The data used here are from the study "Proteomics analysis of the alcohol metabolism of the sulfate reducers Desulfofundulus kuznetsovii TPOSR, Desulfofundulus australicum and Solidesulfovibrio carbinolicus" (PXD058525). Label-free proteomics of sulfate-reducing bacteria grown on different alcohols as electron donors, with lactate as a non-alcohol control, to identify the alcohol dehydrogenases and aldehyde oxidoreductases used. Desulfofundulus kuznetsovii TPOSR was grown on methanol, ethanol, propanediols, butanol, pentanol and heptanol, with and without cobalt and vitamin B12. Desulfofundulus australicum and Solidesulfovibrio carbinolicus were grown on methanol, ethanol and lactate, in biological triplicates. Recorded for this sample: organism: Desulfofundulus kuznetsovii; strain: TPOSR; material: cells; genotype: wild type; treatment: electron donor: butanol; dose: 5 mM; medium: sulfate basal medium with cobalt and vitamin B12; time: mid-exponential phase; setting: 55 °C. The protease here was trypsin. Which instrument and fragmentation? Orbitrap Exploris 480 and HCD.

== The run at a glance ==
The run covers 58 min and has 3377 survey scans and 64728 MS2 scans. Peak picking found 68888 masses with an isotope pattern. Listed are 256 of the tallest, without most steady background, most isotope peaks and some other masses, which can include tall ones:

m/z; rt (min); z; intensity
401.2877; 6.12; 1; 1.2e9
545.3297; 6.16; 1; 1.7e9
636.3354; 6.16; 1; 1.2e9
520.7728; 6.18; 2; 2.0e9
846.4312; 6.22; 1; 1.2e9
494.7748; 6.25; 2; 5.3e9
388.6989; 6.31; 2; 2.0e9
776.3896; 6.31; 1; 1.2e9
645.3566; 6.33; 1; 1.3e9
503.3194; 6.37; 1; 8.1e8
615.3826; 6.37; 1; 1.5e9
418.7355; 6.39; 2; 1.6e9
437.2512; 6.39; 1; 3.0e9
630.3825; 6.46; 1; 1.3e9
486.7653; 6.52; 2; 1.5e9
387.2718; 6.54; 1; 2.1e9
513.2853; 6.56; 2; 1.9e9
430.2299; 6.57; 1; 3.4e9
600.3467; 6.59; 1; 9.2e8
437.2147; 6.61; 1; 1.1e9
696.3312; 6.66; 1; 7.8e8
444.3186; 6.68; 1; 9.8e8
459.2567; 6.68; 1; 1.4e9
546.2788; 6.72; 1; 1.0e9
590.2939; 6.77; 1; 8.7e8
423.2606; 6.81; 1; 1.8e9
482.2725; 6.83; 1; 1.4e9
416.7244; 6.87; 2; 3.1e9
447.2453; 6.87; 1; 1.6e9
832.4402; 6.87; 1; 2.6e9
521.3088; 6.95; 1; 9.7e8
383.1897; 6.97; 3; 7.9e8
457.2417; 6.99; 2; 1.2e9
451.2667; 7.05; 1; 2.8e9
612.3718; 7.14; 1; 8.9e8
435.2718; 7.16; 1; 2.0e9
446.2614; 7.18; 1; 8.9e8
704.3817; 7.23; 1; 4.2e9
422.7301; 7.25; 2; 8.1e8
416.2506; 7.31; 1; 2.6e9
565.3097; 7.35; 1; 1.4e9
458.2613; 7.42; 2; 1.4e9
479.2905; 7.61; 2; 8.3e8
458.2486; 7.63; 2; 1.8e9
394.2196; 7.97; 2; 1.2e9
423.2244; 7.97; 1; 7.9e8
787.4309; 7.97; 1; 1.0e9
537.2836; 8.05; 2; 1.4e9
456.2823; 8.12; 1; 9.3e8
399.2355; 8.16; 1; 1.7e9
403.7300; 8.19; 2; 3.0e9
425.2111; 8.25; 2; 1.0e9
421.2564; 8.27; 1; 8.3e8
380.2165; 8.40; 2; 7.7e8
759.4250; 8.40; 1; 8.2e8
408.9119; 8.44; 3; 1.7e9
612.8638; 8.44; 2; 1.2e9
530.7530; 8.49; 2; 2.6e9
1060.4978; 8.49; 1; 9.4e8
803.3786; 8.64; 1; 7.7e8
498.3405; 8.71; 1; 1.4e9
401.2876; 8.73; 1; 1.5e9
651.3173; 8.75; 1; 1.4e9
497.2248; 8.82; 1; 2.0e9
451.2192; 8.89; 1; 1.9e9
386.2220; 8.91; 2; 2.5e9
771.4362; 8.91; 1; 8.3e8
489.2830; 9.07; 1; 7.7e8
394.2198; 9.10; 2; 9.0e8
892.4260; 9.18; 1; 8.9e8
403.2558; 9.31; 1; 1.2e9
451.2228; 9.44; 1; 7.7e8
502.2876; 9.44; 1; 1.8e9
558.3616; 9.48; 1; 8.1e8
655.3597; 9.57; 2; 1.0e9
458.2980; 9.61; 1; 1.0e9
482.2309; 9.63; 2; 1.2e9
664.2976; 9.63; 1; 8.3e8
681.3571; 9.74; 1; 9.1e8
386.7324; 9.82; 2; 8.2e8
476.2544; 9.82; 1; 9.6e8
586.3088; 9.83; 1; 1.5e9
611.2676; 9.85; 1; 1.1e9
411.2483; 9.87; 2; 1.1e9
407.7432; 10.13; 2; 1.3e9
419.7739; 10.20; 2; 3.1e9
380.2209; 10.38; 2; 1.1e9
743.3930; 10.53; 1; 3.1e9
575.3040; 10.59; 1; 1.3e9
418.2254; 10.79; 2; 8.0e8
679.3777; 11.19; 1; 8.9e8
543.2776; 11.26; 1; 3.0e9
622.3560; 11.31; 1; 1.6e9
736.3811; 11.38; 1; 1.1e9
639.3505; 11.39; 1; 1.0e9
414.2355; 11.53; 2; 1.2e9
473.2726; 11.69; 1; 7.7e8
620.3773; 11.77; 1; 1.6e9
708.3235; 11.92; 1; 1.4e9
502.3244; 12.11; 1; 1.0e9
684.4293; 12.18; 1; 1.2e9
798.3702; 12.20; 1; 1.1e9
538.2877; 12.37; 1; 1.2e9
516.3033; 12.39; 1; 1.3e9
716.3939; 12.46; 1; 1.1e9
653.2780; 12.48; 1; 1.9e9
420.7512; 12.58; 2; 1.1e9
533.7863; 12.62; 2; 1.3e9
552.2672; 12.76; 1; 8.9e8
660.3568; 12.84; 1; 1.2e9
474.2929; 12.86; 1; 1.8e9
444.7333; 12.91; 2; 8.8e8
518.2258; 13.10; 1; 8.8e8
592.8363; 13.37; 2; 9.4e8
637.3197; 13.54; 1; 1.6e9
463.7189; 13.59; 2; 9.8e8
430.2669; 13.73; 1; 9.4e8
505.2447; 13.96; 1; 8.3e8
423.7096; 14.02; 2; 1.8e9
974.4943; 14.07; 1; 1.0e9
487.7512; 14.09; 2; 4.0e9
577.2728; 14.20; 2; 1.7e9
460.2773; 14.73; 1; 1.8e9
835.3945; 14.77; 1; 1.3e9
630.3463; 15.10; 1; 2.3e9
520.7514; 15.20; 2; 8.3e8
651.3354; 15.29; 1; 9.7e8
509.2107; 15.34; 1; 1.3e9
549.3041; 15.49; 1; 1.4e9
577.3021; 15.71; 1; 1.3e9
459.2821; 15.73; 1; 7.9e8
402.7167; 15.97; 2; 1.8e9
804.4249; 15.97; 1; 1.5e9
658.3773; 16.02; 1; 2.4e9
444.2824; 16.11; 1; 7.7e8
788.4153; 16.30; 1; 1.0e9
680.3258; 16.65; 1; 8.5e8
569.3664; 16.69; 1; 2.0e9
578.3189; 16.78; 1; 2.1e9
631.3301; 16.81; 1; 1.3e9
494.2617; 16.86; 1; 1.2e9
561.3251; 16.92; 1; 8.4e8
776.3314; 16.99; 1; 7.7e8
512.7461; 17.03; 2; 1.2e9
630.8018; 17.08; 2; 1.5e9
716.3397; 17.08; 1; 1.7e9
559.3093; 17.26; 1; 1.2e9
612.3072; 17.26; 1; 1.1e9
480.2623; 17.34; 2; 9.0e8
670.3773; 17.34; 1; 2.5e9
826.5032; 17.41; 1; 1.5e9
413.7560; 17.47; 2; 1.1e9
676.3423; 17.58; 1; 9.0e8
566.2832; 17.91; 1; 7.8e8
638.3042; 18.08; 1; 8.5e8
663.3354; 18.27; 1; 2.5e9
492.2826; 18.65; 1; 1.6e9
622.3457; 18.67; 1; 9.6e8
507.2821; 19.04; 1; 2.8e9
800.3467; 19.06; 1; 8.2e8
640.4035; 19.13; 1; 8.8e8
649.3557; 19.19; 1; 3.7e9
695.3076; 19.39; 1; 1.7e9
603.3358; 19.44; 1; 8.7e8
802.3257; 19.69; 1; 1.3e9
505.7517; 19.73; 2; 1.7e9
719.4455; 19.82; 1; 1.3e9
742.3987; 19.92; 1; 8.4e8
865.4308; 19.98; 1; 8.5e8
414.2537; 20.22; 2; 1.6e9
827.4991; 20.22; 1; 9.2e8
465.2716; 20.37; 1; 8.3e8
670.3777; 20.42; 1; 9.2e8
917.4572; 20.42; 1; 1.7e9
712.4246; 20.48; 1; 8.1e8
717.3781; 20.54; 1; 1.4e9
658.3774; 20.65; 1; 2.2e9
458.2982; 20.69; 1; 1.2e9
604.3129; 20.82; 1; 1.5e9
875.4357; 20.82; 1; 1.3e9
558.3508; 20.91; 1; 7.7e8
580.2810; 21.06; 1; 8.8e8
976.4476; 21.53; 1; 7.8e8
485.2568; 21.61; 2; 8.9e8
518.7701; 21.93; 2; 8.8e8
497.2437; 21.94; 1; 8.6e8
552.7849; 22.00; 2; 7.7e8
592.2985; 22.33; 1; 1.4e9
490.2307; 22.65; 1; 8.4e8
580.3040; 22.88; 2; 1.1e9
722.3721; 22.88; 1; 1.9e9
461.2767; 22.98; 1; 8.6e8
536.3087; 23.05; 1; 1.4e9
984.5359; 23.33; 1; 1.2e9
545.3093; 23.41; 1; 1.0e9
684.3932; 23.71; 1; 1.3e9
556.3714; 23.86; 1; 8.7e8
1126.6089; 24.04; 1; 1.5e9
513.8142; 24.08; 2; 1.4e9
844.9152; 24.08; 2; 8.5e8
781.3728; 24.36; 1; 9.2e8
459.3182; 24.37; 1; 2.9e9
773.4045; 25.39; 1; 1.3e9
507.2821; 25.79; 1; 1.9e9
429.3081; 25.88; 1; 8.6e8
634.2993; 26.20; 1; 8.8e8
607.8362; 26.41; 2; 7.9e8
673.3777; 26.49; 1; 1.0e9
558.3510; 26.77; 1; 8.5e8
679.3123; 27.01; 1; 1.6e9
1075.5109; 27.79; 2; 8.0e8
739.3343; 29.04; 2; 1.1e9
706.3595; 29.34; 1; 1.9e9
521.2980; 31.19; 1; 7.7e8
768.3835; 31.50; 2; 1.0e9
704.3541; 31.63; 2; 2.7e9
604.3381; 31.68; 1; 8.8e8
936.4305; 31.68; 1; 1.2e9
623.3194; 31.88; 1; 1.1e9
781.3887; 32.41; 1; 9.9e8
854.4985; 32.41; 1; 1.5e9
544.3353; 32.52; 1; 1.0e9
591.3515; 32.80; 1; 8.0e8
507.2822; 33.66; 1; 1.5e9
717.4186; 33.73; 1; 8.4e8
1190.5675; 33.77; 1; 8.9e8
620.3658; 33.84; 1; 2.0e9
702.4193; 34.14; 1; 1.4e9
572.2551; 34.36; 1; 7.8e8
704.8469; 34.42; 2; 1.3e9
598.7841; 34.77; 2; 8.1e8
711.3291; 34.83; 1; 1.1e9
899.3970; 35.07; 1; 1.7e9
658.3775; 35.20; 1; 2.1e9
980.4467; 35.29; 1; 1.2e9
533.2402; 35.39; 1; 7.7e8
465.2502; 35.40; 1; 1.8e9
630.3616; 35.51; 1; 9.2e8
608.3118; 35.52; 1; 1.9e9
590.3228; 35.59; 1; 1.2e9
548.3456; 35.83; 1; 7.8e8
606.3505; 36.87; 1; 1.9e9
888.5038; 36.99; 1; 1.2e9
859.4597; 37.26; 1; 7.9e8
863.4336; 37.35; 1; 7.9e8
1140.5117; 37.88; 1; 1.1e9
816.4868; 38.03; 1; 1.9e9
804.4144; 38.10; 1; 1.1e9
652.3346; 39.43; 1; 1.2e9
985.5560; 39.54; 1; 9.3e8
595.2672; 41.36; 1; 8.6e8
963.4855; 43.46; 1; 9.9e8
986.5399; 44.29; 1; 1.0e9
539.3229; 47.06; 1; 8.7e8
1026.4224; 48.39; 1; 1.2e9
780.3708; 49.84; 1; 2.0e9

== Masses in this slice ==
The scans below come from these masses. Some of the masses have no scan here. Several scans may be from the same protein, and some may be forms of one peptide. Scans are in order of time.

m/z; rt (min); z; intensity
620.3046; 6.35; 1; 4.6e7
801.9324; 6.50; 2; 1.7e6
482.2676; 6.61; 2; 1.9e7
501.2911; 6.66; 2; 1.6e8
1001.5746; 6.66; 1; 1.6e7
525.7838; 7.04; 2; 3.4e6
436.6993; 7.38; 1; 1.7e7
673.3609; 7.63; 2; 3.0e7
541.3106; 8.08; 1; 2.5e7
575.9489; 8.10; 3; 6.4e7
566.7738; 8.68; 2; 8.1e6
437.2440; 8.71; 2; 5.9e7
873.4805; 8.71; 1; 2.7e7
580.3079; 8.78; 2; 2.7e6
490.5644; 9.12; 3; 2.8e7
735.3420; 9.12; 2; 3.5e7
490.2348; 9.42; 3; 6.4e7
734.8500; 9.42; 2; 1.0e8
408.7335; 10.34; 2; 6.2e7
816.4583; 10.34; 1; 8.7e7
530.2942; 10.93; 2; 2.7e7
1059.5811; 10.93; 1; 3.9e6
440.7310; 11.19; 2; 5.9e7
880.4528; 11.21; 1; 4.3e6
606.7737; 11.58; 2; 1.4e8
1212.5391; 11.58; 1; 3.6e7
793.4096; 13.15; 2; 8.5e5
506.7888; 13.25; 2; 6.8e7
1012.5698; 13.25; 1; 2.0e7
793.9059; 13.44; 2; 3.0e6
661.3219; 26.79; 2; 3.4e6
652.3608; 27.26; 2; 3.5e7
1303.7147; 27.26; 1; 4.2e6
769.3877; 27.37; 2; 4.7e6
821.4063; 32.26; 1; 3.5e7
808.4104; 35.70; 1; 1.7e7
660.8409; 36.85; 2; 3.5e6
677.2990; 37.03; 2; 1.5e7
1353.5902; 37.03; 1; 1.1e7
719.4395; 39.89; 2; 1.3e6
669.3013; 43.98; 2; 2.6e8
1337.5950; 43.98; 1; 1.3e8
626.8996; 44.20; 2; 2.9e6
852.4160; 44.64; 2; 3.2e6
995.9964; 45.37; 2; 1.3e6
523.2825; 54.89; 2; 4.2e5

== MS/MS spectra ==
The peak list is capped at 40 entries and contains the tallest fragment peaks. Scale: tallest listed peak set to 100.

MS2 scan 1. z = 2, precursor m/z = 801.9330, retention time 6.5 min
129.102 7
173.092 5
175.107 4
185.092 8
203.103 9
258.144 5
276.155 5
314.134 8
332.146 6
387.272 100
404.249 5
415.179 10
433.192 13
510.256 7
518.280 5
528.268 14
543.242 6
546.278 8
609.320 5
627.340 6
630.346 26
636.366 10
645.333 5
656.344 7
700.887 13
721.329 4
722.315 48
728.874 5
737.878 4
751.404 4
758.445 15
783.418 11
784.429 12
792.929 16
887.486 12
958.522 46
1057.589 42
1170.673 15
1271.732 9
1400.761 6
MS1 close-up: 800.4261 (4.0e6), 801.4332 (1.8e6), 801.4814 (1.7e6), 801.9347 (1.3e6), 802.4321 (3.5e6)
Possible identities:
- TTETLVAEKPEKEK, confident, 99%
Peak annotations: 129.102 (y1-H2O), 175.107 (a2), 185.092 (b2-H2O), 203.103 (b2), 258.144 (y2-H2O), 276.155 (y2), 314.134 (b3-H2O), 332.146 (b3), 404.249 (y3), 415.179 (b4-H2O), 433.192 (b4), 518.280 (a5), 528.268 (b5-H2O), 546.278 (b5), 627.340 (b6-H2O), 630.346 (y5), 636.366 (y11^2), 700.887 (y12^2), 728.874 (b13^2), 751.404 (y13^2), 758.445 (y6), 792.929 (precursor-H2O^2), 887.486 (y7), 958.522 (y8), 1057.589 (y9), 1170.673 (y10), 1271.732 (y11), 1400.761 (y12)

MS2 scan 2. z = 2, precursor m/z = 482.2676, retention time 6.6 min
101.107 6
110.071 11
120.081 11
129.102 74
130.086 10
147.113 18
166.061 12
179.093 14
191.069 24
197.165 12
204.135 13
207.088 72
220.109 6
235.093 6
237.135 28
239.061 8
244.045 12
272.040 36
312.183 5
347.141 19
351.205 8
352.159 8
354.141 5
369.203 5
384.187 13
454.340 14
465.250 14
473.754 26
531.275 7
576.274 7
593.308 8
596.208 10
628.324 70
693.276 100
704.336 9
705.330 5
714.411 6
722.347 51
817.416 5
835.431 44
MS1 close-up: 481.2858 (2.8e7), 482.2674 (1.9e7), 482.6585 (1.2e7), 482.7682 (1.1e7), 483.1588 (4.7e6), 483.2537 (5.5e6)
Possible identities:
- KIEQNFGK, confident, 99%
Peak annotations: 101.107 (a1), 120.081 (immonium F), 129.102 (y1-H2O), 130.086 (y1-NH3), 147.113 (y1), 204.135 (y2), 351.205 (y3), 465.250 (y4), 473.754 (precursor-NH3^2), 576.274 (y5-NH3), 593.308 (y5), 704.336 (y6-H2O), 705.330 (y6-NH3), 722.347 (y6), 817.416 (b7), 835.431 (y7)

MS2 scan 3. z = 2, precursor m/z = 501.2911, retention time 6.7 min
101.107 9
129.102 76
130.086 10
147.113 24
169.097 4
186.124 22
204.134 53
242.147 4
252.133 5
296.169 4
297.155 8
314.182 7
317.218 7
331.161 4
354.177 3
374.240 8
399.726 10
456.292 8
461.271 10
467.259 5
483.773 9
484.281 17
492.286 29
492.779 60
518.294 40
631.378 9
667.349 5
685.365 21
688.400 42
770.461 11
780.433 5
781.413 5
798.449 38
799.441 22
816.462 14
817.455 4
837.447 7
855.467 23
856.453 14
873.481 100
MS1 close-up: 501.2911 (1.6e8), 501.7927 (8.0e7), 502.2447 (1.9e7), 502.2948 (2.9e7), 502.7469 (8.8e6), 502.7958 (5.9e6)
Possible identities:
- KGQGIGSGLGK, confident, 99%
Peak annotations: 101.107 (a1), 129.102 (y1-H2O), 130.086 (y1-NH3), 147.113 (y1), 169.097 (b2-NH3), 186.124 (b2), 204.134 (y2), 296.169 (b3-H2O), 297.155 (b3-NH3), 314.182 (b3), 317.218 (y3), 354.177 (b4-NH3), 374.240 (y4), 399.726 (b9^2), 461.271 (y5), 467.259 (b5-NH3), 492.286 (precursor-H2O^2), 492.779 (precursor-NH3^2), 518.294 (y6), 631.378 (y7), 667.349 (b8-H2O), 685.365 (b8), 688.400 (y8), 780.433 (b9-H2O), 781.413 (b9-NH3), 798.449 (b9), 816.462 (y9), 855.467 (b10), 856.453 (y10-NH3), 873.481 (y10)

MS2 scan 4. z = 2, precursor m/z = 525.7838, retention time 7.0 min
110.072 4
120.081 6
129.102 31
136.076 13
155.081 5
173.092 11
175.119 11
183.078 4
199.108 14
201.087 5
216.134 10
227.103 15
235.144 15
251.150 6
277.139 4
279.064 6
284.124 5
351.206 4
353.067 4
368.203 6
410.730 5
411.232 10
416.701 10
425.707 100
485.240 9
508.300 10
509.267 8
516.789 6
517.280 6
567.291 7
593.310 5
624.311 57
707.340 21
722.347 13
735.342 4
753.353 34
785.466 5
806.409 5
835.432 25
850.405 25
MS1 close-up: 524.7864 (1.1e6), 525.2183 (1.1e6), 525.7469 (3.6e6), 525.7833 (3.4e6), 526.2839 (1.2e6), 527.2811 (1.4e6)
Against scan 2, the neutral mass is about 87.03 Da heavier. The peaks in common include that scan's y3, y5, y6 and y7.
Possible identities:
- SKIEQNFGK, likely, 80%
Peak annotations: 120.081 (immonium F), 129.102 (y1-H2O), 199.108 (b2-NH3), 216.134 (b2), 351.206 (y3), 593.310 (y5), 722.347 (y6), 835.432 (y7)

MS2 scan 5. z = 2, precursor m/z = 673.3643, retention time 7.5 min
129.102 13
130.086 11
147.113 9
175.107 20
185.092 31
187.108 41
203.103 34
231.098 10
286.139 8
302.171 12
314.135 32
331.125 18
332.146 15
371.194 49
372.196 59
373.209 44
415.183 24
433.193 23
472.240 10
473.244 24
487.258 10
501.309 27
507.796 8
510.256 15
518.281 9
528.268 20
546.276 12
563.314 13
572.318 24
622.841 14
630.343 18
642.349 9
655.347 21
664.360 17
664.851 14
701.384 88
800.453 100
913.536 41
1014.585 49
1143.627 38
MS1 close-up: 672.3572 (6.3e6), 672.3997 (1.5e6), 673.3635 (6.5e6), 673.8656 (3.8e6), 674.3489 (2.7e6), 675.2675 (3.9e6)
Compared with scan 1, this peptide measures about 257.14 Da lighter. Recurring here: scan 1's b2, b3, b4 and b5. Moved by the same mass: scan 1's y3 to 147.113 (y1 here), y5 to 373.209 (y3 here), y6 to 501.309 (y4 here), y7 to 630.343 (y5 here), y8 to 701.384 (y6 here).
Possible identities:
- TTETLVAEKPEK, confident, 99%
Peak annotations: 129.102 (y1-H2O), 130.086 (y1-NH3), 147.113 (y1), 175.107 (a2), 185.092 (b2-H2O), 203.103 (b2), 231.098 (internal TE), 314.135 (b3-H2O), 332.146 (b3), 373.209 (y3), 415.183 (b4-H2O), 433.193 (b4), 501.309 (y4), 507.796 (y9^2), 518.281 (a5), 528.268 (b5-H2O), 546.276 (b5), 563.314 (y10-H2O^2), 572.318 (y10^2), 622.841 (y11^2), 630.343 (y5), 664.360 (precursor-H2O^2), 664.851 (precursor-NH3^2), 701.384 (y6), 800.453 (y7), 913.536 (y8), 1014.585 (y9), 1143.627 (y10)

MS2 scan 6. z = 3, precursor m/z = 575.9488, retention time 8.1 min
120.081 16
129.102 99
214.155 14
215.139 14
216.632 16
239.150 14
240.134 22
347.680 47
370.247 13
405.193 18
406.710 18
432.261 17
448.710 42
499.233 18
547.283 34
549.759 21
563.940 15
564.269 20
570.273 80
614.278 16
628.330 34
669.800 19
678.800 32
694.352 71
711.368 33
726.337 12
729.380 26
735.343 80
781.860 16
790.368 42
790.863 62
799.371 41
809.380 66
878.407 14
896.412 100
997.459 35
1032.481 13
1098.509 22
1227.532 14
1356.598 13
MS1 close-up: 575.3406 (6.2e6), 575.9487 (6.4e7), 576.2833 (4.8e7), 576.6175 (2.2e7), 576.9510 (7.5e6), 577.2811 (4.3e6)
Possible identities:
- KQIEETTSDFDREK, confident, 99%
Peak annotations: 120.081 (b2-H2O^2), 129.102 (y1-H2O), 216.632 (y3^2), 239.150 (b2-H2O), 240.134 (b2-NH3), 347.680 (y5^2), 370.247 (b3), 405.193 (y6^2), 406.710 (b7-H2O^2), 432.261 (y3), 448.710 (y7^2), 499.233 (y8^2), 547.283 (y4), 549.759 (y9^2), 570.273 (precursor-NH3^3), 614.278 (y10^2), 628.330 (b5), 669.800 (y11-H2O^2), 678.800 (y11^2), 694.352 (y5), 711.368 (b6-H2O), 726.337 (y12-H2O^2), 729.380 (b6), 735.343 (y12^2), 781.860 (b13-NH3^2), 790.368 (b13^2), 790.863 (y13-NH3^2), 799.371 (y13^2), 809.380 (y6), 878.407 (y7-H2O), 896.412 (y7), 997.459 (y8), 1032.481 (b9), 1098.509 (y9), 1356.598 (y11)

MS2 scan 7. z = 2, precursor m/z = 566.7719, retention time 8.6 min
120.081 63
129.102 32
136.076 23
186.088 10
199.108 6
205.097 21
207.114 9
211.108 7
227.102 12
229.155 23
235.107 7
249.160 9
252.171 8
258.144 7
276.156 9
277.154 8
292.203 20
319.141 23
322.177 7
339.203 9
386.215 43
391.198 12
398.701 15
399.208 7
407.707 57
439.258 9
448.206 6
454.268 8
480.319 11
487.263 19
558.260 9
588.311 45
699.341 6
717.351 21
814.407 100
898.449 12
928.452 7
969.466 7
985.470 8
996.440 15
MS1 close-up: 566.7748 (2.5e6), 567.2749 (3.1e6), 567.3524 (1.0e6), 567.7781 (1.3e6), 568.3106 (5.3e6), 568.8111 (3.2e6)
Possible identities:
- FGNPETTPGGR, confident, 99%
Peak annotations: 120.081 (immonium F), 199.108 (internal TP), 205.097 (b2), 227.102 (internal PE), 319.141 (b3), 386.215 (y4), 398.701 (y8-H2O^2), 407.707 (y8^2), 487.263 (y5), 558.260 (precursor-NH3^2), 588.311 (y6), 699.341 (y7-H2O), 717.351 (y7), 814.407 (y8), 928.452 (y9), 985.470 (y10)

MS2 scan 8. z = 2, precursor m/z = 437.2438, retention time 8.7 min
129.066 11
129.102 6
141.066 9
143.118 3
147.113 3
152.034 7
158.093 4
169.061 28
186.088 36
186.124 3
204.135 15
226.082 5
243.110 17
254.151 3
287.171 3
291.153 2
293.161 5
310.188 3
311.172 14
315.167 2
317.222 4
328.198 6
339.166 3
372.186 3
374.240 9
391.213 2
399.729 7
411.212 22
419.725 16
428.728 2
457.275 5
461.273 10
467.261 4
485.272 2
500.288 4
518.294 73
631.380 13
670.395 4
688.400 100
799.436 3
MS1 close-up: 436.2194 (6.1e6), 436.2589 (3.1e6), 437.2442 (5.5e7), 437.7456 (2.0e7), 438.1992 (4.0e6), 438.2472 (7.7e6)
Against scan 3, this peptide measures about 128.09 Da lighter. Recurring here: scan 3's y1, y2, y3, y4, y5, y6, y7 and y8. Moved by the same mass: scan 3's b3 to 186.088 (b2 here).
Possible identities:
- GQGIGSGLGK, confident, 99%
Peak annotations: 129.102 (y1-H2O), 147.113 (y1), 158.093 (a2), 169.061 (b2-NH3), 186.088 (b2), 186.124 (y2-H2O), 204.135 (y2), 226.082 (b3-NH3), 243.110 (b3), 315.167 (internal GIGS), 317.222 (y3), 339.166 (b4-NH3), 374.240 (y4), 399.729 (y9-H2O^2), 428.728 (precursor-NH3^2), 461.273 (y5), 500.288 (y6-H2O), 518.294 (y6), 631.380 (y7), 670.395 (y8-H2O), 688.400 (y8), 799.436 (y9-NH3)

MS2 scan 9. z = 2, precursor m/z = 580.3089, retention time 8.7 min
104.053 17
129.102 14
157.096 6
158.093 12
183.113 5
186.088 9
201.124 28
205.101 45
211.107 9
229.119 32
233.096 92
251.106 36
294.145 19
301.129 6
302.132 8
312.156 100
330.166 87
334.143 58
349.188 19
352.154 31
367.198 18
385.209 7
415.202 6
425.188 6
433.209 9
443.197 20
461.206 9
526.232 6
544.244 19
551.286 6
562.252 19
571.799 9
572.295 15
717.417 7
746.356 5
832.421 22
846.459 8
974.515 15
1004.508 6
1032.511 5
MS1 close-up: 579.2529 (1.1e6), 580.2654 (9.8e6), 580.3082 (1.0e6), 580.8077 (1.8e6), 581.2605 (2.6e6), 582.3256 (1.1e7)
Possible identities:
- NAGAEGSVVVEK, possible, 50%
Peak annotations: 129.102 (y1-H2O), 158.093 (a2), 186.088 (b2), 717.417 (y7), 846.459 (y8), 974.515 (y10)

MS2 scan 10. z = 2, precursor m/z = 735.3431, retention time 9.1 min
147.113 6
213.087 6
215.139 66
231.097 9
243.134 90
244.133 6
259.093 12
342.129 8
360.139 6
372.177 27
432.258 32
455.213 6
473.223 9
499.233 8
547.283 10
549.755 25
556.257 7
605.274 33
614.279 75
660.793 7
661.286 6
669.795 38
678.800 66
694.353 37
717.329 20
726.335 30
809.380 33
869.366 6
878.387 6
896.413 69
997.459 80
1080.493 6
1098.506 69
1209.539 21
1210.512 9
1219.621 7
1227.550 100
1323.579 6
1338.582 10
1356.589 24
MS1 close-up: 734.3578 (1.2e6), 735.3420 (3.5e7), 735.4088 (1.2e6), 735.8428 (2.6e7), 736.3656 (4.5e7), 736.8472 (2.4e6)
Relative to scan 6, this peptide measures about 256.15 Da lighter. The peaks in common include scan 6's y7, y8, y8^2, y9, y9^2, y10^2, y11 and y11^2. Moved by the same mass: scan 6's b5 to 372.177 (b3 here), b6 to 473.223 (b4 here).
Possible identities:
- IEETTSDFDREK, confident, 99%
Peak annotations: 147.113 (y1), 213.087 (internal ET-H2O), 215.139 (a2), 231.097 (internal ET), 243.134 (b2), 259.093 (internal EE), 342.129 (internal EET-H2O), 360.139 (internal EET), 372.177 (b3), 432.258 (y3), 455.213 (b4-H2O), 473.223 (b4), 499.233 (y8^2), 547.283 (y4), 549.755 (y9^2), 556.257 (b5-H2O), 605.274 (y10-H2O^2), 614.279 (y10^2), 669.795 (y11-H2O^2), 678.800 (y11^2), 694.353 (y5), 726.335 (precursor-H2O^2), 809.380 (y6), 896.413 (y7), 997.459 (y8), 1080.493 (y9-H2O), 1098.506 (y9), 1209.539 (y10-H2O), 1227.550 (y10), 1323.579 (b11), 1338.582 (y11-H2O), 1356.589 (y11)

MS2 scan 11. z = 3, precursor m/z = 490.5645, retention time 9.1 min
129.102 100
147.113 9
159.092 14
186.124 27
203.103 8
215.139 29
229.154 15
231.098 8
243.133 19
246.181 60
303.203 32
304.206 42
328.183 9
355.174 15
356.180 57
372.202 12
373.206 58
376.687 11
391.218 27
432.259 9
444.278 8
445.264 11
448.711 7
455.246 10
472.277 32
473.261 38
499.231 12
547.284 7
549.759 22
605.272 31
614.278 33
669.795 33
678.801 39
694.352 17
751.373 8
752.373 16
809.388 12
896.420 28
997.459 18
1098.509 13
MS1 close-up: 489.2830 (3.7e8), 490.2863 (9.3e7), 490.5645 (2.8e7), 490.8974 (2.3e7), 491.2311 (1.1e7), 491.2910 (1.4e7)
The same neutral mass as scan 10, in a different charge state and at about the same time. The peaks in common include scan 10's y6, y7, y8, y8^2, y9, y9^2, y10^2 and y11^2.
Possible identities:
- IEETTSDFDREK, confident, 99%
Peak annotations: 129.102 (y1-H2O), 147.113 (y1), 215.139 (a2), 243.133 (b2), 432.259 (y3), 448.711 (y7^2), 499.231 (y8^2), 547.284 (y4), 549.759 (y9^2), 605.272 (y10-H2O^2), 614.278 (y10^2), 669.795 (y11-H2O^2), 678.801 (y11^2), 694.352 (y5), 809.388 (y6), 896.420 (y7), 997.459 (y8), 1098.509 (y9)

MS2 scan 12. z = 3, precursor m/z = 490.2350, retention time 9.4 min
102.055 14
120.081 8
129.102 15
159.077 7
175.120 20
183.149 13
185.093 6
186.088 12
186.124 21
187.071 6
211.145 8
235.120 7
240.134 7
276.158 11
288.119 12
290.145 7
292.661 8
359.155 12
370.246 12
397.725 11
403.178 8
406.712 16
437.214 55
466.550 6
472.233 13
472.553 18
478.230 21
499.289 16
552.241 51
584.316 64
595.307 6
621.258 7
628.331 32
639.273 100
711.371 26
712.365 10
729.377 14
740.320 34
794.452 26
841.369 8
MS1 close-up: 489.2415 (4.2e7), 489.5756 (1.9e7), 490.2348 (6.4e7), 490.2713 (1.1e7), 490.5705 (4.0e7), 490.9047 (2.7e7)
Relative to scan 6, this peptide measures about 257.14 Da lighter. Recurring here: scan 6's b3, b5 and b6. Shifted by that mass: scan 6's y3 to 175.120 (y1 here), y4 to 290.145 (y2 here), y5 to 437.214 (y3 here), y6 to 552.241 (y4 here), y7 to 639.273 (y5 here).
Possible identities:
- KQIEETTSDFDR, confident, 99%
Peak annotations: 102.055 (immonium E), 120.081 (immonium F), 175.120 (y1), 240.134 (b2-NH3), 290.145 (y2), 370.246 (b3), 406.712 (b7-H2O^2), 437.214 (y3), 499.289 (b4), 552.241 (y4), 621.258 (y5-H2O), 628.331 (b5), 639.273 (y5), 711.371 (b6-H2O), 729.377 (b6), 740.320 (y6), 841.369 (y7)

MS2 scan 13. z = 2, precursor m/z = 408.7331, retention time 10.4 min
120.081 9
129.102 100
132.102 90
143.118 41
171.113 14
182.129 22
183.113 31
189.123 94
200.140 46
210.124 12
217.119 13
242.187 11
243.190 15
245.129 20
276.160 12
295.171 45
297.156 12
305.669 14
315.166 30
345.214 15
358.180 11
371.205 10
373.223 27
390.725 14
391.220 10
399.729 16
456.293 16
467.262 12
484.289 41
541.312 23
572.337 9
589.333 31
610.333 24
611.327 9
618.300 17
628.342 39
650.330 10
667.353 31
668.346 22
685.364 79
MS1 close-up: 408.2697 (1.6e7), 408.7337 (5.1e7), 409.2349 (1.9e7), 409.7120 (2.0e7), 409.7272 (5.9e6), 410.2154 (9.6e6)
Against scan 3, this peptide measures about 185.12 Da lighter. The peaks in common include scan 3's b8. Shifted by that mass: scan 3's y3 to 132.102 (y1 here), y4 to 189.123 (y2 here), y5 to 276.160 (y3 here).
Possible identities:
- KGQGIGSGL, confident, 99%
Peak annotations: 132.102 (y1), 171.113 (y2-H2O), 189.123 (y2), 276.160 (y3), 297.156 (b3-NH3), 305.669 (b7-H2O^2), 315.166 (y4-H2O), 371.205 (b4), 399.729 (precursor-H2O^2), 456.293 (a5), 467.262 (b5-NH3), 484.289 (b5), 541.312 (b6), 610.333 (b7-H2O), 628.342 (b7), 667.353 (b8-H2O), 685.364 (b8)

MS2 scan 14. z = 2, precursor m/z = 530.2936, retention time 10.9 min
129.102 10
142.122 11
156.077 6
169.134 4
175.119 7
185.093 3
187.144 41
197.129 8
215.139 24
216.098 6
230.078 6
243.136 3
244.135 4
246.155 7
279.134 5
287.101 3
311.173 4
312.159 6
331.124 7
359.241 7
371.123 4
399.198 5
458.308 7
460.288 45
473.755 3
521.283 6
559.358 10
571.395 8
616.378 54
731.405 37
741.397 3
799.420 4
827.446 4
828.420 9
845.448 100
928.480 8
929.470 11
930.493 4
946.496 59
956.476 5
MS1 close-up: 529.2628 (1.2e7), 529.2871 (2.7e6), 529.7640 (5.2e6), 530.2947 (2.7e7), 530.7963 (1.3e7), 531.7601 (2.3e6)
Possible identities:
- ITNDGVTIAR, confident, 99%
Peak annotations: 175.119 (y1), 187.144 (a2), 197.129 (b2-H2O), 215.139 (b2), 216.098 (internal TN), 230.078 (internal ND), 246.155 (y2), 287.101 (internal NDG), 311.173 (b3-H2O), 312.159 (b3-NH3), 331.124 (internal TND), 359.241 (y3), 460.288 (y4), 473.755 (y9^2), 521.283 (precursor-H2O^2), 559.358 (y5), 616.378 (y6), 731.405 (y7), 828.420 (y8-NH3), 845.448 (y8), 928.480 (y9-H2O), 929.470 (y9-NH3), 946.496 (y9)

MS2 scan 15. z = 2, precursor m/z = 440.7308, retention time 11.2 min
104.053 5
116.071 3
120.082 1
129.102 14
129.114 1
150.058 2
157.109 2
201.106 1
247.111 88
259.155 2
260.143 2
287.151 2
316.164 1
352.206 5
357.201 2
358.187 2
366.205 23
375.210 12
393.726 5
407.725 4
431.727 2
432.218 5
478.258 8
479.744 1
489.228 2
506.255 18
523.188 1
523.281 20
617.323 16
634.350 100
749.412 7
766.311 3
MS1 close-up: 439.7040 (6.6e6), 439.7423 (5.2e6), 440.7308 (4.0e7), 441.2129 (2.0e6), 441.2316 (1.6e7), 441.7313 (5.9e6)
Possible identities:
- RFAMKPM, probable, 90%
Peak annotations: 104.053 (immonium M), 120.082 (immonium F), 129.114 (a1), 150.058 (y1), 247.111 (y2), 260.143 (internal MK), 287.151 (b2-NH3), 357.201 (b3-H2O), 358.187 (b3-NH3), 366.205 (b6^2), 375.210 (b3), 431.727 (precursor-H2O^2), 432.218 (precursor-NH3^2), 478.258 (a4), 489.228 (b4-NH3), 506.255 (b4), 617.323 (b5-NH3), 634.350 (b5)

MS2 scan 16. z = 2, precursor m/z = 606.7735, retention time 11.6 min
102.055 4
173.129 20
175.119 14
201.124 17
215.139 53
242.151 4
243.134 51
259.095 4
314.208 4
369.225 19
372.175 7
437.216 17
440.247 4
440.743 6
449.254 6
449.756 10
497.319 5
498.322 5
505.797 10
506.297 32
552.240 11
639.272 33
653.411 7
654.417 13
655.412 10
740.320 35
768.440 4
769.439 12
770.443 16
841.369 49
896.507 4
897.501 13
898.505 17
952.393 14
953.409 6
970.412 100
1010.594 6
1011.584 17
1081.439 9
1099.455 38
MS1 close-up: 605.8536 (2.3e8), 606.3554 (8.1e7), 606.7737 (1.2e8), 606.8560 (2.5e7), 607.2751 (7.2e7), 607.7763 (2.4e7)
Relative to scan 12, this peptide measures about 256.15 Da lighter. Recurring here: that scan's y1, y3, y4, y5, y6 and y7. Shifted by that mass: that scan's b4 to 243.134 (b2 here), b5 to 372.175 (b3 here).
Possible identities:
- IEETTSDFDR, confident, 99%
Peak annotations: 102.055 (immonium E), 175.119 (y1), 215.139 (a2), 243.134 (b2), 259.095 (internal EE), 372.175 (b3), 437.216 (y3), 552.240 (y4), 639.272 (y5), 740.320 (y6), 841.369 (y7), 952.393 (y8-H2O), 970.412 (y8), 1081.439 (y9-H2O), 1099.455 (y9)

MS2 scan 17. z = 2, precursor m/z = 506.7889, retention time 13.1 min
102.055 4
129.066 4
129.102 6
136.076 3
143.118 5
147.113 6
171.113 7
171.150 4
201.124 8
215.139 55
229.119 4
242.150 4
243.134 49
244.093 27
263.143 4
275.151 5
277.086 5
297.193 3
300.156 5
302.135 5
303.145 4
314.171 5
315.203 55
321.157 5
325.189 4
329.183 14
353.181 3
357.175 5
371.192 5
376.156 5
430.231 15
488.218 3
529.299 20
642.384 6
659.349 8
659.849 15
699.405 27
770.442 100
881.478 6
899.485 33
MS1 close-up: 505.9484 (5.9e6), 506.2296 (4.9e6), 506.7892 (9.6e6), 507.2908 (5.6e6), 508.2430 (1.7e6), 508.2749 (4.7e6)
Possible identities:
- IEAGIVDPAK, confident, 99%
Peak annotations: 102.055 (immonium E), 129.066 (internal AG), 129.102 (y1-H2O), 143.118 (internal GI-CO), 147.113 (y1), 171.113 (internal GI), 201.124 (y2-NH3), 215.139 (a2), 242.150 (internal AGI), 243.134 (b2), 297.193 (y3-H2O), 314.171 (b3), 315.203 (y3), 353.181 (b4-H2O), 371.192 (b4), 430.231 (y4), 529.299 (y5), 642.384 (y6), 699.405 (y7), 770.442 (y8), 881.478 (y9-H2O), 899.485 (y9)

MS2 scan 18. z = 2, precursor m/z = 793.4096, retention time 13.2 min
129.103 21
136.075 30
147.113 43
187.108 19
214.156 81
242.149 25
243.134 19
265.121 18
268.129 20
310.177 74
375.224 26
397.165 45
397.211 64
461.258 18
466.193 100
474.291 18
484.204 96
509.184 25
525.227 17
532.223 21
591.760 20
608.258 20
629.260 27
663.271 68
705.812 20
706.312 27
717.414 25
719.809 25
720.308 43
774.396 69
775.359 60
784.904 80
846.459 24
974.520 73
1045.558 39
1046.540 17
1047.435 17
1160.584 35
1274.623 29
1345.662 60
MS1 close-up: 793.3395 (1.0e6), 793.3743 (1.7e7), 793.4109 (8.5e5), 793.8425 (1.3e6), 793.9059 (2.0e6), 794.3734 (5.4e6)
Possible identities:
- QIANNAGAEGSVVVEK, probable, 90%
Peak annotations: 129.103 (y1-H2O), 147.113 (y1), 214.156 (a2), 242.149 (b2), 375.224 (y3), 474.291 (y4), 717.414 (y7), 784.904 (precursor-NH3^2), 846.459 (y8), 974.520 (y10), 1045.558 (y11)

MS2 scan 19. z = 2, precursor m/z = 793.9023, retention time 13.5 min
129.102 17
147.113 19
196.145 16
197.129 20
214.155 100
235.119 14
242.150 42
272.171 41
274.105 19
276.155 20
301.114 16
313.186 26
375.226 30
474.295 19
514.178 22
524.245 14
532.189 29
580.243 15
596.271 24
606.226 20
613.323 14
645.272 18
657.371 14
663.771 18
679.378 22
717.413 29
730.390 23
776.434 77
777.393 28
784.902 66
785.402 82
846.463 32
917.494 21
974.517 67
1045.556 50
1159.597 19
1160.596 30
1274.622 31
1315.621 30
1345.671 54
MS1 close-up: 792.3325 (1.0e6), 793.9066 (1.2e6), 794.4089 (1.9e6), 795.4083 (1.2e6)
Against scan 18, the neutral mass is about 0.99 Da heavier. The peaks in common include scan 18's b2, y1, y3, y4, y7, y8, y10 and y11.
Possible identities:
- QIAN[Deamidated]NAGAEGSVVVEK, likely, 70%
- QIANN[Deamidated]AGAEGSVVVEK, unlikely, 20%
Peak annotations, taking the likeliest candidate: 129.102 (y1-H2O), 147.113 (y1), 214.155 (a2), 242.150 (b2), 274.105 (internal EGS), 276.155 (y2), 301.114 (internal AN[Deamidated]N), 313.186 (b3), 375.226 (y3), 474.295 (y4), 524.245 (b5-H2O), 596.271 (b6-NH3), 717.413 (y7), 784.902 (precursor-H2O^2), 785.402 (precursor-NH3^2), 846.463 (y8), 917.494 (y9), 974.517 (y10), 1045.556 (y11), 1159.597 (y12), 1274.622 (y13), 1345.671 (y14)

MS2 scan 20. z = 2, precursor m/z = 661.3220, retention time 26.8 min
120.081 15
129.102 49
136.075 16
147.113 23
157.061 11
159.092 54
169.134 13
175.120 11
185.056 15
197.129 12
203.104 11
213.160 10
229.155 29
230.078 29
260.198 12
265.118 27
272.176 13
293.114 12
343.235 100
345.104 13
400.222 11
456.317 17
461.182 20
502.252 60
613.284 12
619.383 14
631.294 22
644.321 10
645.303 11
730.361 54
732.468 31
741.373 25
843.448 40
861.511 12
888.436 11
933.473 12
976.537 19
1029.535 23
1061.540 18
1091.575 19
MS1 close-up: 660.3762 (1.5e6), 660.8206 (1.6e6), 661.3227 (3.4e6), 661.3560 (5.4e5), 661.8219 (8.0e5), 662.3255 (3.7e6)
Possible identities:
- EYWIVEPEEK, confident, 99%
Peak annotations: 129.102 (y1-H2O), 136.075 (immonium Y), 147.113 (y1), 159.092 (immonium W), 265.118 (a2), 293.114 (b2), 461.182 (b3-H2O), 502.252 (y4), 613.284 (y5-H2O), 631.294 (y5), 730.361 (y6), 843.448 (y7), 1029.535 (y8)

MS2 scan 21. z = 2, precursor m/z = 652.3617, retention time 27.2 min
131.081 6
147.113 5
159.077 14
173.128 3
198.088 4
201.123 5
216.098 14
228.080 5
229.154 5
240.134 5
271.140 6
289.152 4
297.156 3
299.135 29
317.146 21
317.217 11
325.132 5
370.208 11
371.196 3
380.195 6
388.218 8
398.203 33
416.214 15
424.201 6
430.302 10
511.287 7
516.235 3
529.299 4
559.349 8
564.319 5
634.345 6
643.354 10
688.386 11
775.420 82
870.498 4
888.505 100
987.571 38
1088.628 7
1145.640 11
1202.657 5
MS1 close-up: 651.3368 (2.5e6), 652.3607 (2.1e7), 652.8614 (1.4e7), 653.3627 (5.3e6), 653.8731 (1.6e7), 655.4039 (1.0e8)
Possible identities:
- TGGTVISEELGLK, confident, 99%
Peak annotations: 131.081 (a2), 147.113 (y1), 159.077 (b2), 173.128 (internal TV-CO), 198.088 (b3-H2O), 201.123 (internal TV), 216.098 (b3), 289.152 (a4), 299.135 (b4-H2O), 317.146 (b4), 317.217 (y3), 388.218 (y7^2), 398.203 (b5-H2O), 416.214 (b5), 430.302 (y4), 511.287 (b6-H2O), 529.299 (b6), 559.349 (y5), 564.319 (y11-H2O^2), 643.354 (precursor-H2O^2), 688.386 (y6), 775.420 (y7), 870.498 (y8-H2O), 888.505 (y8), 987.571 (y9), 1088.628 (y10), 1145.640 (y11), 1202.657 (y12)

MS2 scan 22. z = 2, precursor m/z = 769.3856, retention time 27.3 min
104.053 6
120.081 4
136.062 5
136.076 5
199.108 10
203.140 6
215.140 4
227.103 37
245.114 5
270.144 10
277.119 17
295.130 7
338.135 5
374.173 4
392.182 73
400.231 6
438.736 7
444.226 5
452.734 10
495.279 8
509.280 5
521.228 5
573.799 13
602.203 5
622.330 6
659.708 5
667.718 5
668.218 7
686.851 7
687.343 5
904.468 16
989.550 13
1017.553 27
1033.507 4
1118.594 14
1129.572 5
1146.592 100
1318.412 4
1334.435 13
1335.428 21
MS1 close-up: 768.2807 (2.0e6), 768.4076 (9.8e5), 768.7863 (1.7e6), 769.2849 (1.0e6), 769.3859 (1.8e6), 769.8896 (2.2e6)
Possible identities:
- RKDGNYGLIEPEF, confident, 99%
Peak annotations: 120.081 (immonium F), 136.076 (immonium Y), 199.108 (internal EP-CO), 227.103 (internal EP), 277.119 (y2-H2O), 295.130 (y2), 374.173 (y3-H2O), 392.182 (y3), 400.231 (b3), 444.226 (b8-NH3^2), 452.734 (b8^2), 509.280 (b9^2), 521.228 (y4), 573.799 (b10^2), 622.330 (b11^2), 686.851 (b12^2), 904.468 (b8), 989.550 (a9), 1017.553 (b9), 1118.594 (a10), 1129.572 (b10-NH3), 1146.592 (b10)

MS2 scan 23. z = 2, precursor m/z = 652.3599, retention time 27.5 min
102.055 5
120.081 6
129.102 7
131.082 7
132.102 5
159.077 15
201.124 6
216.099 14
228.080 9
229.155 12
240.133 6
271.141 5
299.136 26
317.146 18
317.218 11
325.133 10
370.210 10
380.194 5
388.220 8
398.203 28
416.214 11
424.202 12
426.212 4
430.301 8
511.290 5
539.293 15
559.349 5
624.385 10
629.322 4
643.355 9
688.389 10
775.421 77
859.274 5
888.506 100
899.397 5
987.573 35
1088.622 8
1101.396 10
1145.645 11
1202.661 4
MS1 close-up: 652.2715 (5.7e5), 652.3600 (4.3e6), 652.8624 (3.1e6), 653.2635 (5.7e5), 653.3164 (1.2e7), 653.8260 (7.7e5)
The same precursor as scan 21 and at about the same time. Shared peaks include that scan's y5, y6, y7, y8, y9, y10, y11 and y12.
Possible identities:
- TGGTVISEELGLK, confident, 99%
Peak annotations: 102.055 (immonium E), 129.102 (y1-H2O), 131.082 (a2), 159.077 (b2), 201.124 (internal TV), 216.099 (b3), 299.136 (b4-H2O), 317.146 (b4), 317.218 (y3), 388.220 (a5), 398.203 (b5-H2O), 416.214 (b5), 430.301 (y4), 511.290 (b6-H2O), 559.349 (y5), 643.355 (precursor-H2O^2), 688.389 (y6), 775.421 (y7), 888.506 (y8), 987.573 (y9), 1088.622 (y10), 1145.645 (y11), 1202.661 (y12)

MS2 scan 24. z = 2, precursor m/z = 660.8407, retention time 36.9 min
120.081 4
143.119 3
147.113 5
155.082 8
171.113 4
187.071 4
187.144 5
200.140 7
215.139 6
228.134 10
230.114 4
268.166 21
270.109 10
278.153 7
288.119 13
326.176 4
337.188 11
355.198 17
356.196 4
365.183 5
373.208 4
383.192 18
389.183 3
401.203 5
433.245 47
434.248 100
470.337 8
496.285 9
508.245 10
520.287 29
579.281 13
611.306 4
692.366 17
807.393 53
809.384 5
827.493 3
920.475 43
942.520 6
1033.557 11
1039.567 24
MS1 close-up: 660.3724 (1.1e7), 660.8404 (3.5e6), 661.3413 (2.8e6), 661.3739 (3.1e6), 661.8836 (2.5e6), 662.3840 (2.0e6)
Possible identities:
- EGTLLDLATEMK, confident, 99%
Peak annotations: 147.113 (y1), 187.071 (b2), 270.109 (b3-H2O), 278.153 (y2), 288.119 (b3), 373.208 (a4), 383.192 (b4-H2O), 389.183 (y3-H2O), 401.203 (b4), 508.245 (y4), 579.281 (y5), 611.306 (b6-H2O), 692.366 (y6), 807.393 (y7), 920.475 (y8), 1033.557 (y9)

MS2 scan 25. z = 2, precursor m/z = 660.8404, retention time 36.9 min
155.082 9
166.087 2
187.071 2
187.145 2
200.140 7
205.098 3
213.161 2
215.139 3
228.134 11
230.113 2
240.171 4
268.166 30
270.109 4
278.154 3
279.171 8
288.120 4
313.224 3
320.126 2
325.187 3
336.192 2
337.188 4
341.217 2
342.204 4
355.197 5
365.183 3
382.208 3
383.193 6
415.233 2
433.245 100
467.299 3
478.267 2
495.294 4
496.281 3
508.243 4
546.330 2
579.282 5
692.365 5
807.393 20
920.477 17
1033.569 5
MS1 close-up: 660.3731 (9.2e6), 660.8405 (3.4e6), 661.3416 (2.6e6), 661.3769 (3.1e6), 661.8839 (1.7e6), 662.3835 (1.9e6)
Same precursor as scan 24 and at about the same time. Shared peaks include that scan's b3, y2, y4, y5, y6, y7, y8 and y9.
Possible identities:
- EGTLLDLATEMK, confident, 99%
Peak annotations: 187.071 (b2), 270.109 (b3-H2O), 278.154 (y2), 288.120 (b3), 342.204 (internal LLD), 383.193 (b4-H2O), 496.281 (b5-H2O), 508.243 (y4), 579.282 (y5), 692.365 (y6), 807.393 (y7), 920.477 (y8), 1033.569 (y9)

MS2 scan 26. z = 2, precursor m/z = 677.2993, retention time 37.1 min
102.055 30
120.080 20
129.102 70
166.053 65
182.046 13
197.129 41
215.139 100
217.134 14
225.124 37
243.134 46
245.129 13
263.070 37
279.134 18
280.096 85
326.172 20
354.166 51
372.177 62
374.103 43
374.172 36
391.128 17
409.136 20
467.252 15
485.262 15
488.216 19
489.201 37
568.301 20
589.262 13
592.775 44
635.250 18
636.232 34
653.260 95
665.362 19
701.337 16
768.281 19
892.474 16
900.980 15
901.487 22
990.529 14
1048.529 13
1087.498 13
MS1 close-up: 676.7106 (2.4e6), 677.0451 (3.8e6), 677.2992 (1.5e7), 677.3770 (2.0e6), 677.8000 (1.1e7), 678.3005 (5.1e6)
Possible identities:
- EIELTDPFENM[Oxidation], confident, 99%
Peak annotations: 102.055 (a1), 120.080 (immonium F), 166.053 (y1), 215.139 (a2), 217.134 (internal PF-CO), 225.124 (b2-H2O), 243.134 (b2), 245.129 (internal PF), 263.070 (y2-NH3), 280.096 (y2), 354.166 (b3-H2O), 372.177 (b3), 374.172 (internal PFE), 391.128 (y3-H2O), 409.136 (y3), 467.252 (b4-H2O), 485.262 (b4), 488.216 (internal PFEN), 489.201 (internal DPFE), 568.301 (b5-H2O), 589.262 (y5-CH4SO), 635.250 (y5-H2O), 636.232 (y5-NH3), 653.260 (y5), 701.337 (b6), 768.281 (y6)

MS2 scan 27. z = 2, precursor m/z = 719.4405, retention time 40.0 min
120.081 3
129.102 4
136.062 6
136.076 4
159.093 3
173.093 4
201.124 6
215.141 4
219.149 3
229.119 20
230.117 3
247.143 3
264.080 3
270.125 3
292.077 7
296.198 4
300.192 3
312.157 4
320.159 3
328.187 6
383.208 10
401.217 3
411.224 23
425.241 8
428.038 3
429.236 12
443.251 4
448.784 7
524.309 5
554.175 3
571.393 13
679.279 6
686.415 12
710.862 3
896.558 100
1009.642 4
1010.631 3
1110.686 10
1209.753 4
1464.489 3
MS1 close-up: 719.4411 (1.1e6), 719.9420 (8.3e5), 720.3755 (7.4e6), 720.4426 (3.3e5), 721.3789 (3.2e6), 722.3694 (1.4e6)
Possible identities:
- VEVTIPIN[Deamidated]GIILR, confident, 98%
Peak annotations: 201.124 (a2), 215.141 (internal TI), 229.119 (b2), 300.192 (a3), 328.187 (b3), 411.224 (b4-H2O), 429.236 (b4), 443.251 (internal EVTI), 448.784 (y8^2), 524.309 (b5-H2O), 571.393 (y5), 686.415 (y6), 896.558 (y8), 1009.642 (y9), 1110.686 (y10), 1209.753 (y11)

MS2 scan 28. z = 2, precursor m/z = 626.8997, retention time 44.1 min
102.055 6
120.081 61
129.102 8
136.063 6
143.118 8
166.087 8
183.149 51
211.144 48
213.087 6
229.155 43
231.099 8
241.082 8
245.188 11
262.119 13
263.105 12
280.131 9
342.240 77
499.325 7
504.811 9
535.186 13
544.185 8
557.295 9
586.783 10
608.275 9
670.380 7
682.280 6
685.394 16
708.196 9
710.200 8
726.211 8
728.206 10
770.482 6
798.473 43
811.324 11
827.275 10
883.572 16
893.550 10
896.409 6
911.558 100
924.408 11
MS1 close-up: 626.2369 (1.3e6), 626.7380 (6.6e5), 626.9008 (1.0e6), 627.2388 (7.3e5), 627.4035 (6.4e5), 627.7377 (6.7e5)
Possible identities:
- KISAVADLLPIL, probable, 90%
Peak annotations: 245.188 (y2), 342.240 (y3), 499.325 (b5), 504.811 (b10^2), 685.394 (b7), 770.482 (a8), 798.473 (b8), 893.550 (b9-H2O), 911.558 (b9)

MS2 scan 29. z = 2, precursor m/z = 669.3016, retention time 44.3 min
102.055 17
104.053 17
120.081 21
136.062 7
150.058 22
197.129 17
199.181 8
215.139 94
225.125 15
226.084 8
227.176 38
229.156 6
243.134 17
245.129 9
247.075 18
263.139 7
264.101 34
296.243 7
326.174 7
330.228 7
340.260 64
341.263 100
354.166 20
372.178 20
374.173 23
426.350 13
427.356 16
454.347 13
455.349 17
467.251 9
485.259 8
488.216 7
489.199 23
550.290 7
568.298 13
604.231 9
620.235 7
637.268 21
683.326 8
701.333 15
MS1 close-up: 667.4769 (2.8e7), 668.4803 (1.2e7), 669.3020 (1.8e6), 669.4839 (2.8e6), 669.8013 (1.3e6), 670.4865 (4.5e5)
Against scan 26, the neutral mass is about 16.00 Da lighter. Shared peaks include scan 26's b2, b3, b4 and b6. Shifted by that mass: that scan's y1 to 150.058, y2 to 264.101, y5 to 637.268.
Possible identities:
- EIELTDPFENM, confident, 99%
Peak annotations: 102.055 (a1), 104.053 (immonium M), 120.081 (immonium F), 150.058 (y1), 215.139 (a2), 225.125 (b2-H2O), 243.134 (b2), 245.129 (internal PF), 247.075 (y2-NH3), 264.101 (y2), 354.166 (b3-H2O), 372.178 (b3), 374.173 (internal PFE), 467.251 (b4-H2O), 485.259 (b4), 488.216 (internal PFEN), 489.199 (internal DPFE), 568.298 (b5-H2O), 620.235 (y5-NH3), 637.268 (y5), 683.326 (b6-H2O), 701.333 (b6)

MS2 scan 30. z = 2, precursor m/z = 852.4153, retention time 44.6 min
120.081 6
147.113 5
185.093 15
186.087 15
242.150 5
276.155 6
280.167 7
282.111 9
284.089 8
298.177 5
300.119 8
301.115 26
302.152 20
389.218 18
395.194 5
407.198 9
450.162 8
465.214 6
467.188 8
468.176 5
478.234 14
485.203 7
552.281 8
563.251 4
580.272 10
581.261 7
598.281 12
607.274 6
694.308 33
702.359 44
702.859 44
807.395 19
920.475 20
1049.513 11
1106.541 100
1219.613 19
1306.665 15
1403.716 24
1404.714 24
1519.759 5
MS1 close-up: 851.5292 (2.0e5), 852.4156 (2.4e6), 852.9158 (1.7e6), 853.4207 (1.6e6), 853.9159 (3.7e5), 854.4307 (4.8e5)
Possible identities:
- ANDPSIGELISEAMEK, confident, 99%
Peak annotations: 147.113 (y1), 185.093 (internal PS), 186.087 (b2), 276.155 (y2), 280.167 (internal PSI-H2O), 282.111 (internal DPS-H2O), 284.089 (b3-NH3), 298.177 (internal PSI), 300.119 (internal DPS), 301.115 (b3), 407.198 (y3), 467.188 (b5-H2O), 468.176 (b5-NH3), 478.234 (y4), 485.203 (b5), 580.272 (b6-H2O), 581.261 (b6-NH3), 598.281 (b6), 607.274 (y5), 694.308 (y6), 702.359 (y13^2), 702.859 (y13^2 iso1), 807.395 (y7), 920.475 (y8), 1049.513 (y9), 1106.541 (y10), 1219.613 (y11), 1306.665 (y12), 1403.716 (y13), 1404.714 (y13 iso1)

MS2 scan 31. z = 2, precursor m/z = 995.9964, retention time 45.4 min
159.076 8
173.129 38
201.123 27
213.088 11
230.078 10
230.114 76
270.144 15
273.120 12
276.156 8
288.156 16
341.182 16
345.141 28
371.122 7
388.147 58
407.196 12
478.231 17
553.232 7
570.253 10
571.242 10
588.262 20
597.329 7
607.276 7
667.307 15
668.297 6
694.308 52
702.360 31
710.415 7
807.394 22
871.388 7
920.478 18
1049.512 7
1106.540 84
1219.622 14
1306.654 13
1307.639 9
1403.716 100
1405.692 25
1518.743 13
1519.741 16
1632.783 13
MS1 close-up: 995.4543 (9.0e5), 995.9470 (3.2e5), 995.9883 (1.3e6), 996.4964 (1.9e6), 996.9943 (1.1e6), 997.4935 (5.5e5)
Against scan 30, the neutral mass is about 287.16 Da heavier. The peaks in common include scan 30's y7, y8, y9, y10, y11, y12, y13 and y13^2.
Possible identities:
- SISANDPSIGELISEAMEK, probable, 90%
Peak annotations: 159.076 (internal SA), 173.129 (a2), 201.123 (b2), 213.088 (internal DP), 230.078 (internal ND), 270.144 (b3-H2O), 273.120 (internal SAN), 276.156 (y2), 288.156 (b3), 341.182 (b4-H2O), 388.147 (internal SAND), 407.196 (y3), 478.231 (y4), 570.253 (b6-H2O), 571.242 (b6-NH3), 588.262 (b6), 597.329 (internal PSIGEL), 607.276 (y5), 667.307 (b7-H2O), 668.297 (b7-NH3), 694.308 (y6), 702.360 (y13^2), 807.394 (y7), 920.478 (y8), 1049.512 (y9), 1106.540 (y10), 1219.622 (y11), 1306.654 (y12), 1403.716 (y13), 1518.743 (y14), 1519.741 (y14 iso1), 1632.783 (y15)

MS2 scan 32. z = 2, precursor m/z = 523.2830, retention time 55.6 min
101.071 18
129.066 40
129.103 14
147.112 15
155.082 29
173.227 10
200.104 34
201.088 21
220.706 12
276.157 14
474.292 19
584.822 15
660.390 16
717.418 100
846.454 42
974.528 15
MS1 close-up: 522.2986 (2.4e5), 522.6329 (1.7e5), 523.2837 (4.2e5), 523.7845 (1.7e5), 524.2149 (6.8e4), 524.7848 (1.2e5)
Compared with scan 18, the neutral mass is about 540.25 Da lighter. Shared peaks include that scan's y1, y4, y7, y8 and y10.
Possible identities:
- AGAEGSVVVEK, confident, 99%
Peak annotations: 101.071 (a2), 129.066 (b2), 129.103 (y1-H2O), 147.112 (y1), 200.104 (b3), 201.088 (internal AE), 276.157 (y2), 474.292 (y4), 660.390 (y6), 717.418 (y7), 846.454 (y8), 974.528 (y10)

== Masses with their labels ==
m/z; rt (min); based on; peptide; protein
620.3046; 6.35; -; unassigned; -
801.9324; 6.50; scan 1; TTETLVAEKPEKEK; groEL
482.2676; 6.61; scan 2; KIEQNFGK; recA
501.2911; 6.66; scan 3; KGQGIGSGLGK; rplO
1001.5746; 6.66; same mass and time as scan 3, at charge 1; KGQGIGSGLGK; rplO
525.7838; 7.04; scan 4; SKIEQNFGK (uncertain); recA, if the peptide is right
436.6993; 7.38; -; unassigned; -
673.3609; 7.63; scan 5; TTETLVAEKPEK; groEL
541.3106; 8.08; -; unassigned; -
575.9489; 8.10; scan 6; KQIEETTSDFDREK; groEL
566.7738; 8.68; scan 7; FGNPETTPGGR; recA
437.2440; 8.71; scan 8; GQGIGSGLGK; rplO
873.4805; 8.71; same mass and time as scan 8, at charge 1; GQGIGSGLGK; rplO
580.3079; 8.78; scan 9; NAGAEGSVVVEK (uncertain); groEL, if the peptide is right
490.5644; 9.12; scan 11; IEETTSDFDREK; groEL
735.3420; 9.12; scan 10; IEETTSDFDREK; groEL
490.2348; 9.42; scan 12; KQIEETTSDFDR; groEL
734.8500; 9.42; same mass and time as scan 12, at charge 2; KQIEETTSDFDR; groEL
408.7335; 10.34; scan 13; KGQGIGSGL; rplO
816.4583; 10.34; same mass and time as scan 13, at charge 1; KGQGIGSGL; rplO
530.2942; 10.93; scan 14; ITNDGVTIAR; groEL
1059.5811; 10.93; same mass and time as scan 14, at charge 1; ITNDGVTIAR; groEL
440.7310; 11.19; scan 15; RFAMKPM; hpf
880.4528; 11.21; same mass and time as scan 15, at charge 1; RFAMKPM; hpf
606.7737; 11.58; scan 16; IEETTSDFDR; groEL
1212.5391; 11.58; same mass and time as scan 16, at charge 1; IEETTSDFDR; groEL
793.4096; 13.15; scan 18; QIANNAGAEGSVVVEK; groEL
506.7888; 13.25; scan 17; IEAGIVDPAK; groEL
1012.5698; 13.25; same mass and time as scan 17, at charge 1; IEAGIVDPAK; groEL
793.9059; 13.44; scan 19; QIAN[Deamidated]NAGAEGSVVVEK (site uncertain); groEL
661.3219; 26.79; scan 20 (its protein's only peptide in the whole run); EYWIVEPEEK; Endonuclease, Uma2 family (Restriction endonuclease fold) (A0A1M6CNV7) (rests on one peptide)
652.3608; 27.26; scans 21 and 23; TGGTVISEELGLK; groEL
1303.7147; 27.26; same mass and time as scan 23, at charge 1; TGGTVISEELGLK; groEL
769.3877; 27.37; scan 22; RKDGNYGLIEPEF; hpf
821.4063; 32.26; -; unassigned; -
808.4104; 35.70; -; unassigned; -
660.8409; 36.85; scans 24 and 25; EGTLLDLATEMK; recA
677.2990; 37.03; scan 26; EIELTDPFENM[Oxidation]; groEL
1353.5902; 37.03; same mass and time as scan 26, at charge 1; EIELTDPFENM[Oxidation]; groEL
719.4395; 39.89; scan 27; VEVTIPIN[Deamidated]GIILR; hpf
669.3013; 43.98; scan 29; EIELTDPFENM; groEL
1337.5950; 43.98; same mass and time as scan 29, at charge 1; EIELTDPFENM; groEL
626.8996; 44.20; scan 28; KISAVADLLPIL; groEL
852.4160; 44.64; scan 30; ANDPSIGELISEAMEK; groEL
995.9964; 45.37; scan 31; SISANDPSIGELISEAMEK; groEL
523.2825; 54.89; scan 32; AGAEGSVVVEK; groEL

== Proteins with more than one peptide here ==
- Scans 1, 5, 6, 10, 11, 12, 14, 16, 17, 18, 19, 21, 23, 26, 28, 29, 30, 31 and 32: 15 peptides of Chaperonin GroEL (groEL, A0A1M6E6S5, Desulfofundulus thermosubterraneus). These scans cover residues 49-69, 149-167, 225-236, 295-307, 350-363, 452-467, 488-497 and 515-528 of its 539 residues. Scan 9 may belong here too.
- Scans 2, 7, 24 and 25: 3 peptides of Protein RecA (recA, A0A1M4UK55, Desulfofundulus australicus). These scans cover residues 15-22, 202-212 and 270-281 of its 346 residues. Scan 4 may belong here too.
- Scans 3, 8 and 13: 3 peptides of Large ribosomal subunit protein uL15 (rplO, A0A1M6G9G5, Desulfofundulus thermosubterraneus). These scans cover residues 20-30 of its 148 residues.
- Scans 15, 22 and 27: 3 peptides of Ribosome hibernation promoting factor (hpf, A0A1M6BYM2, Desulfofundulus thermosubterraneus). These scans cover residues 50-62, 122-128 and 161-173 of its 173 residues.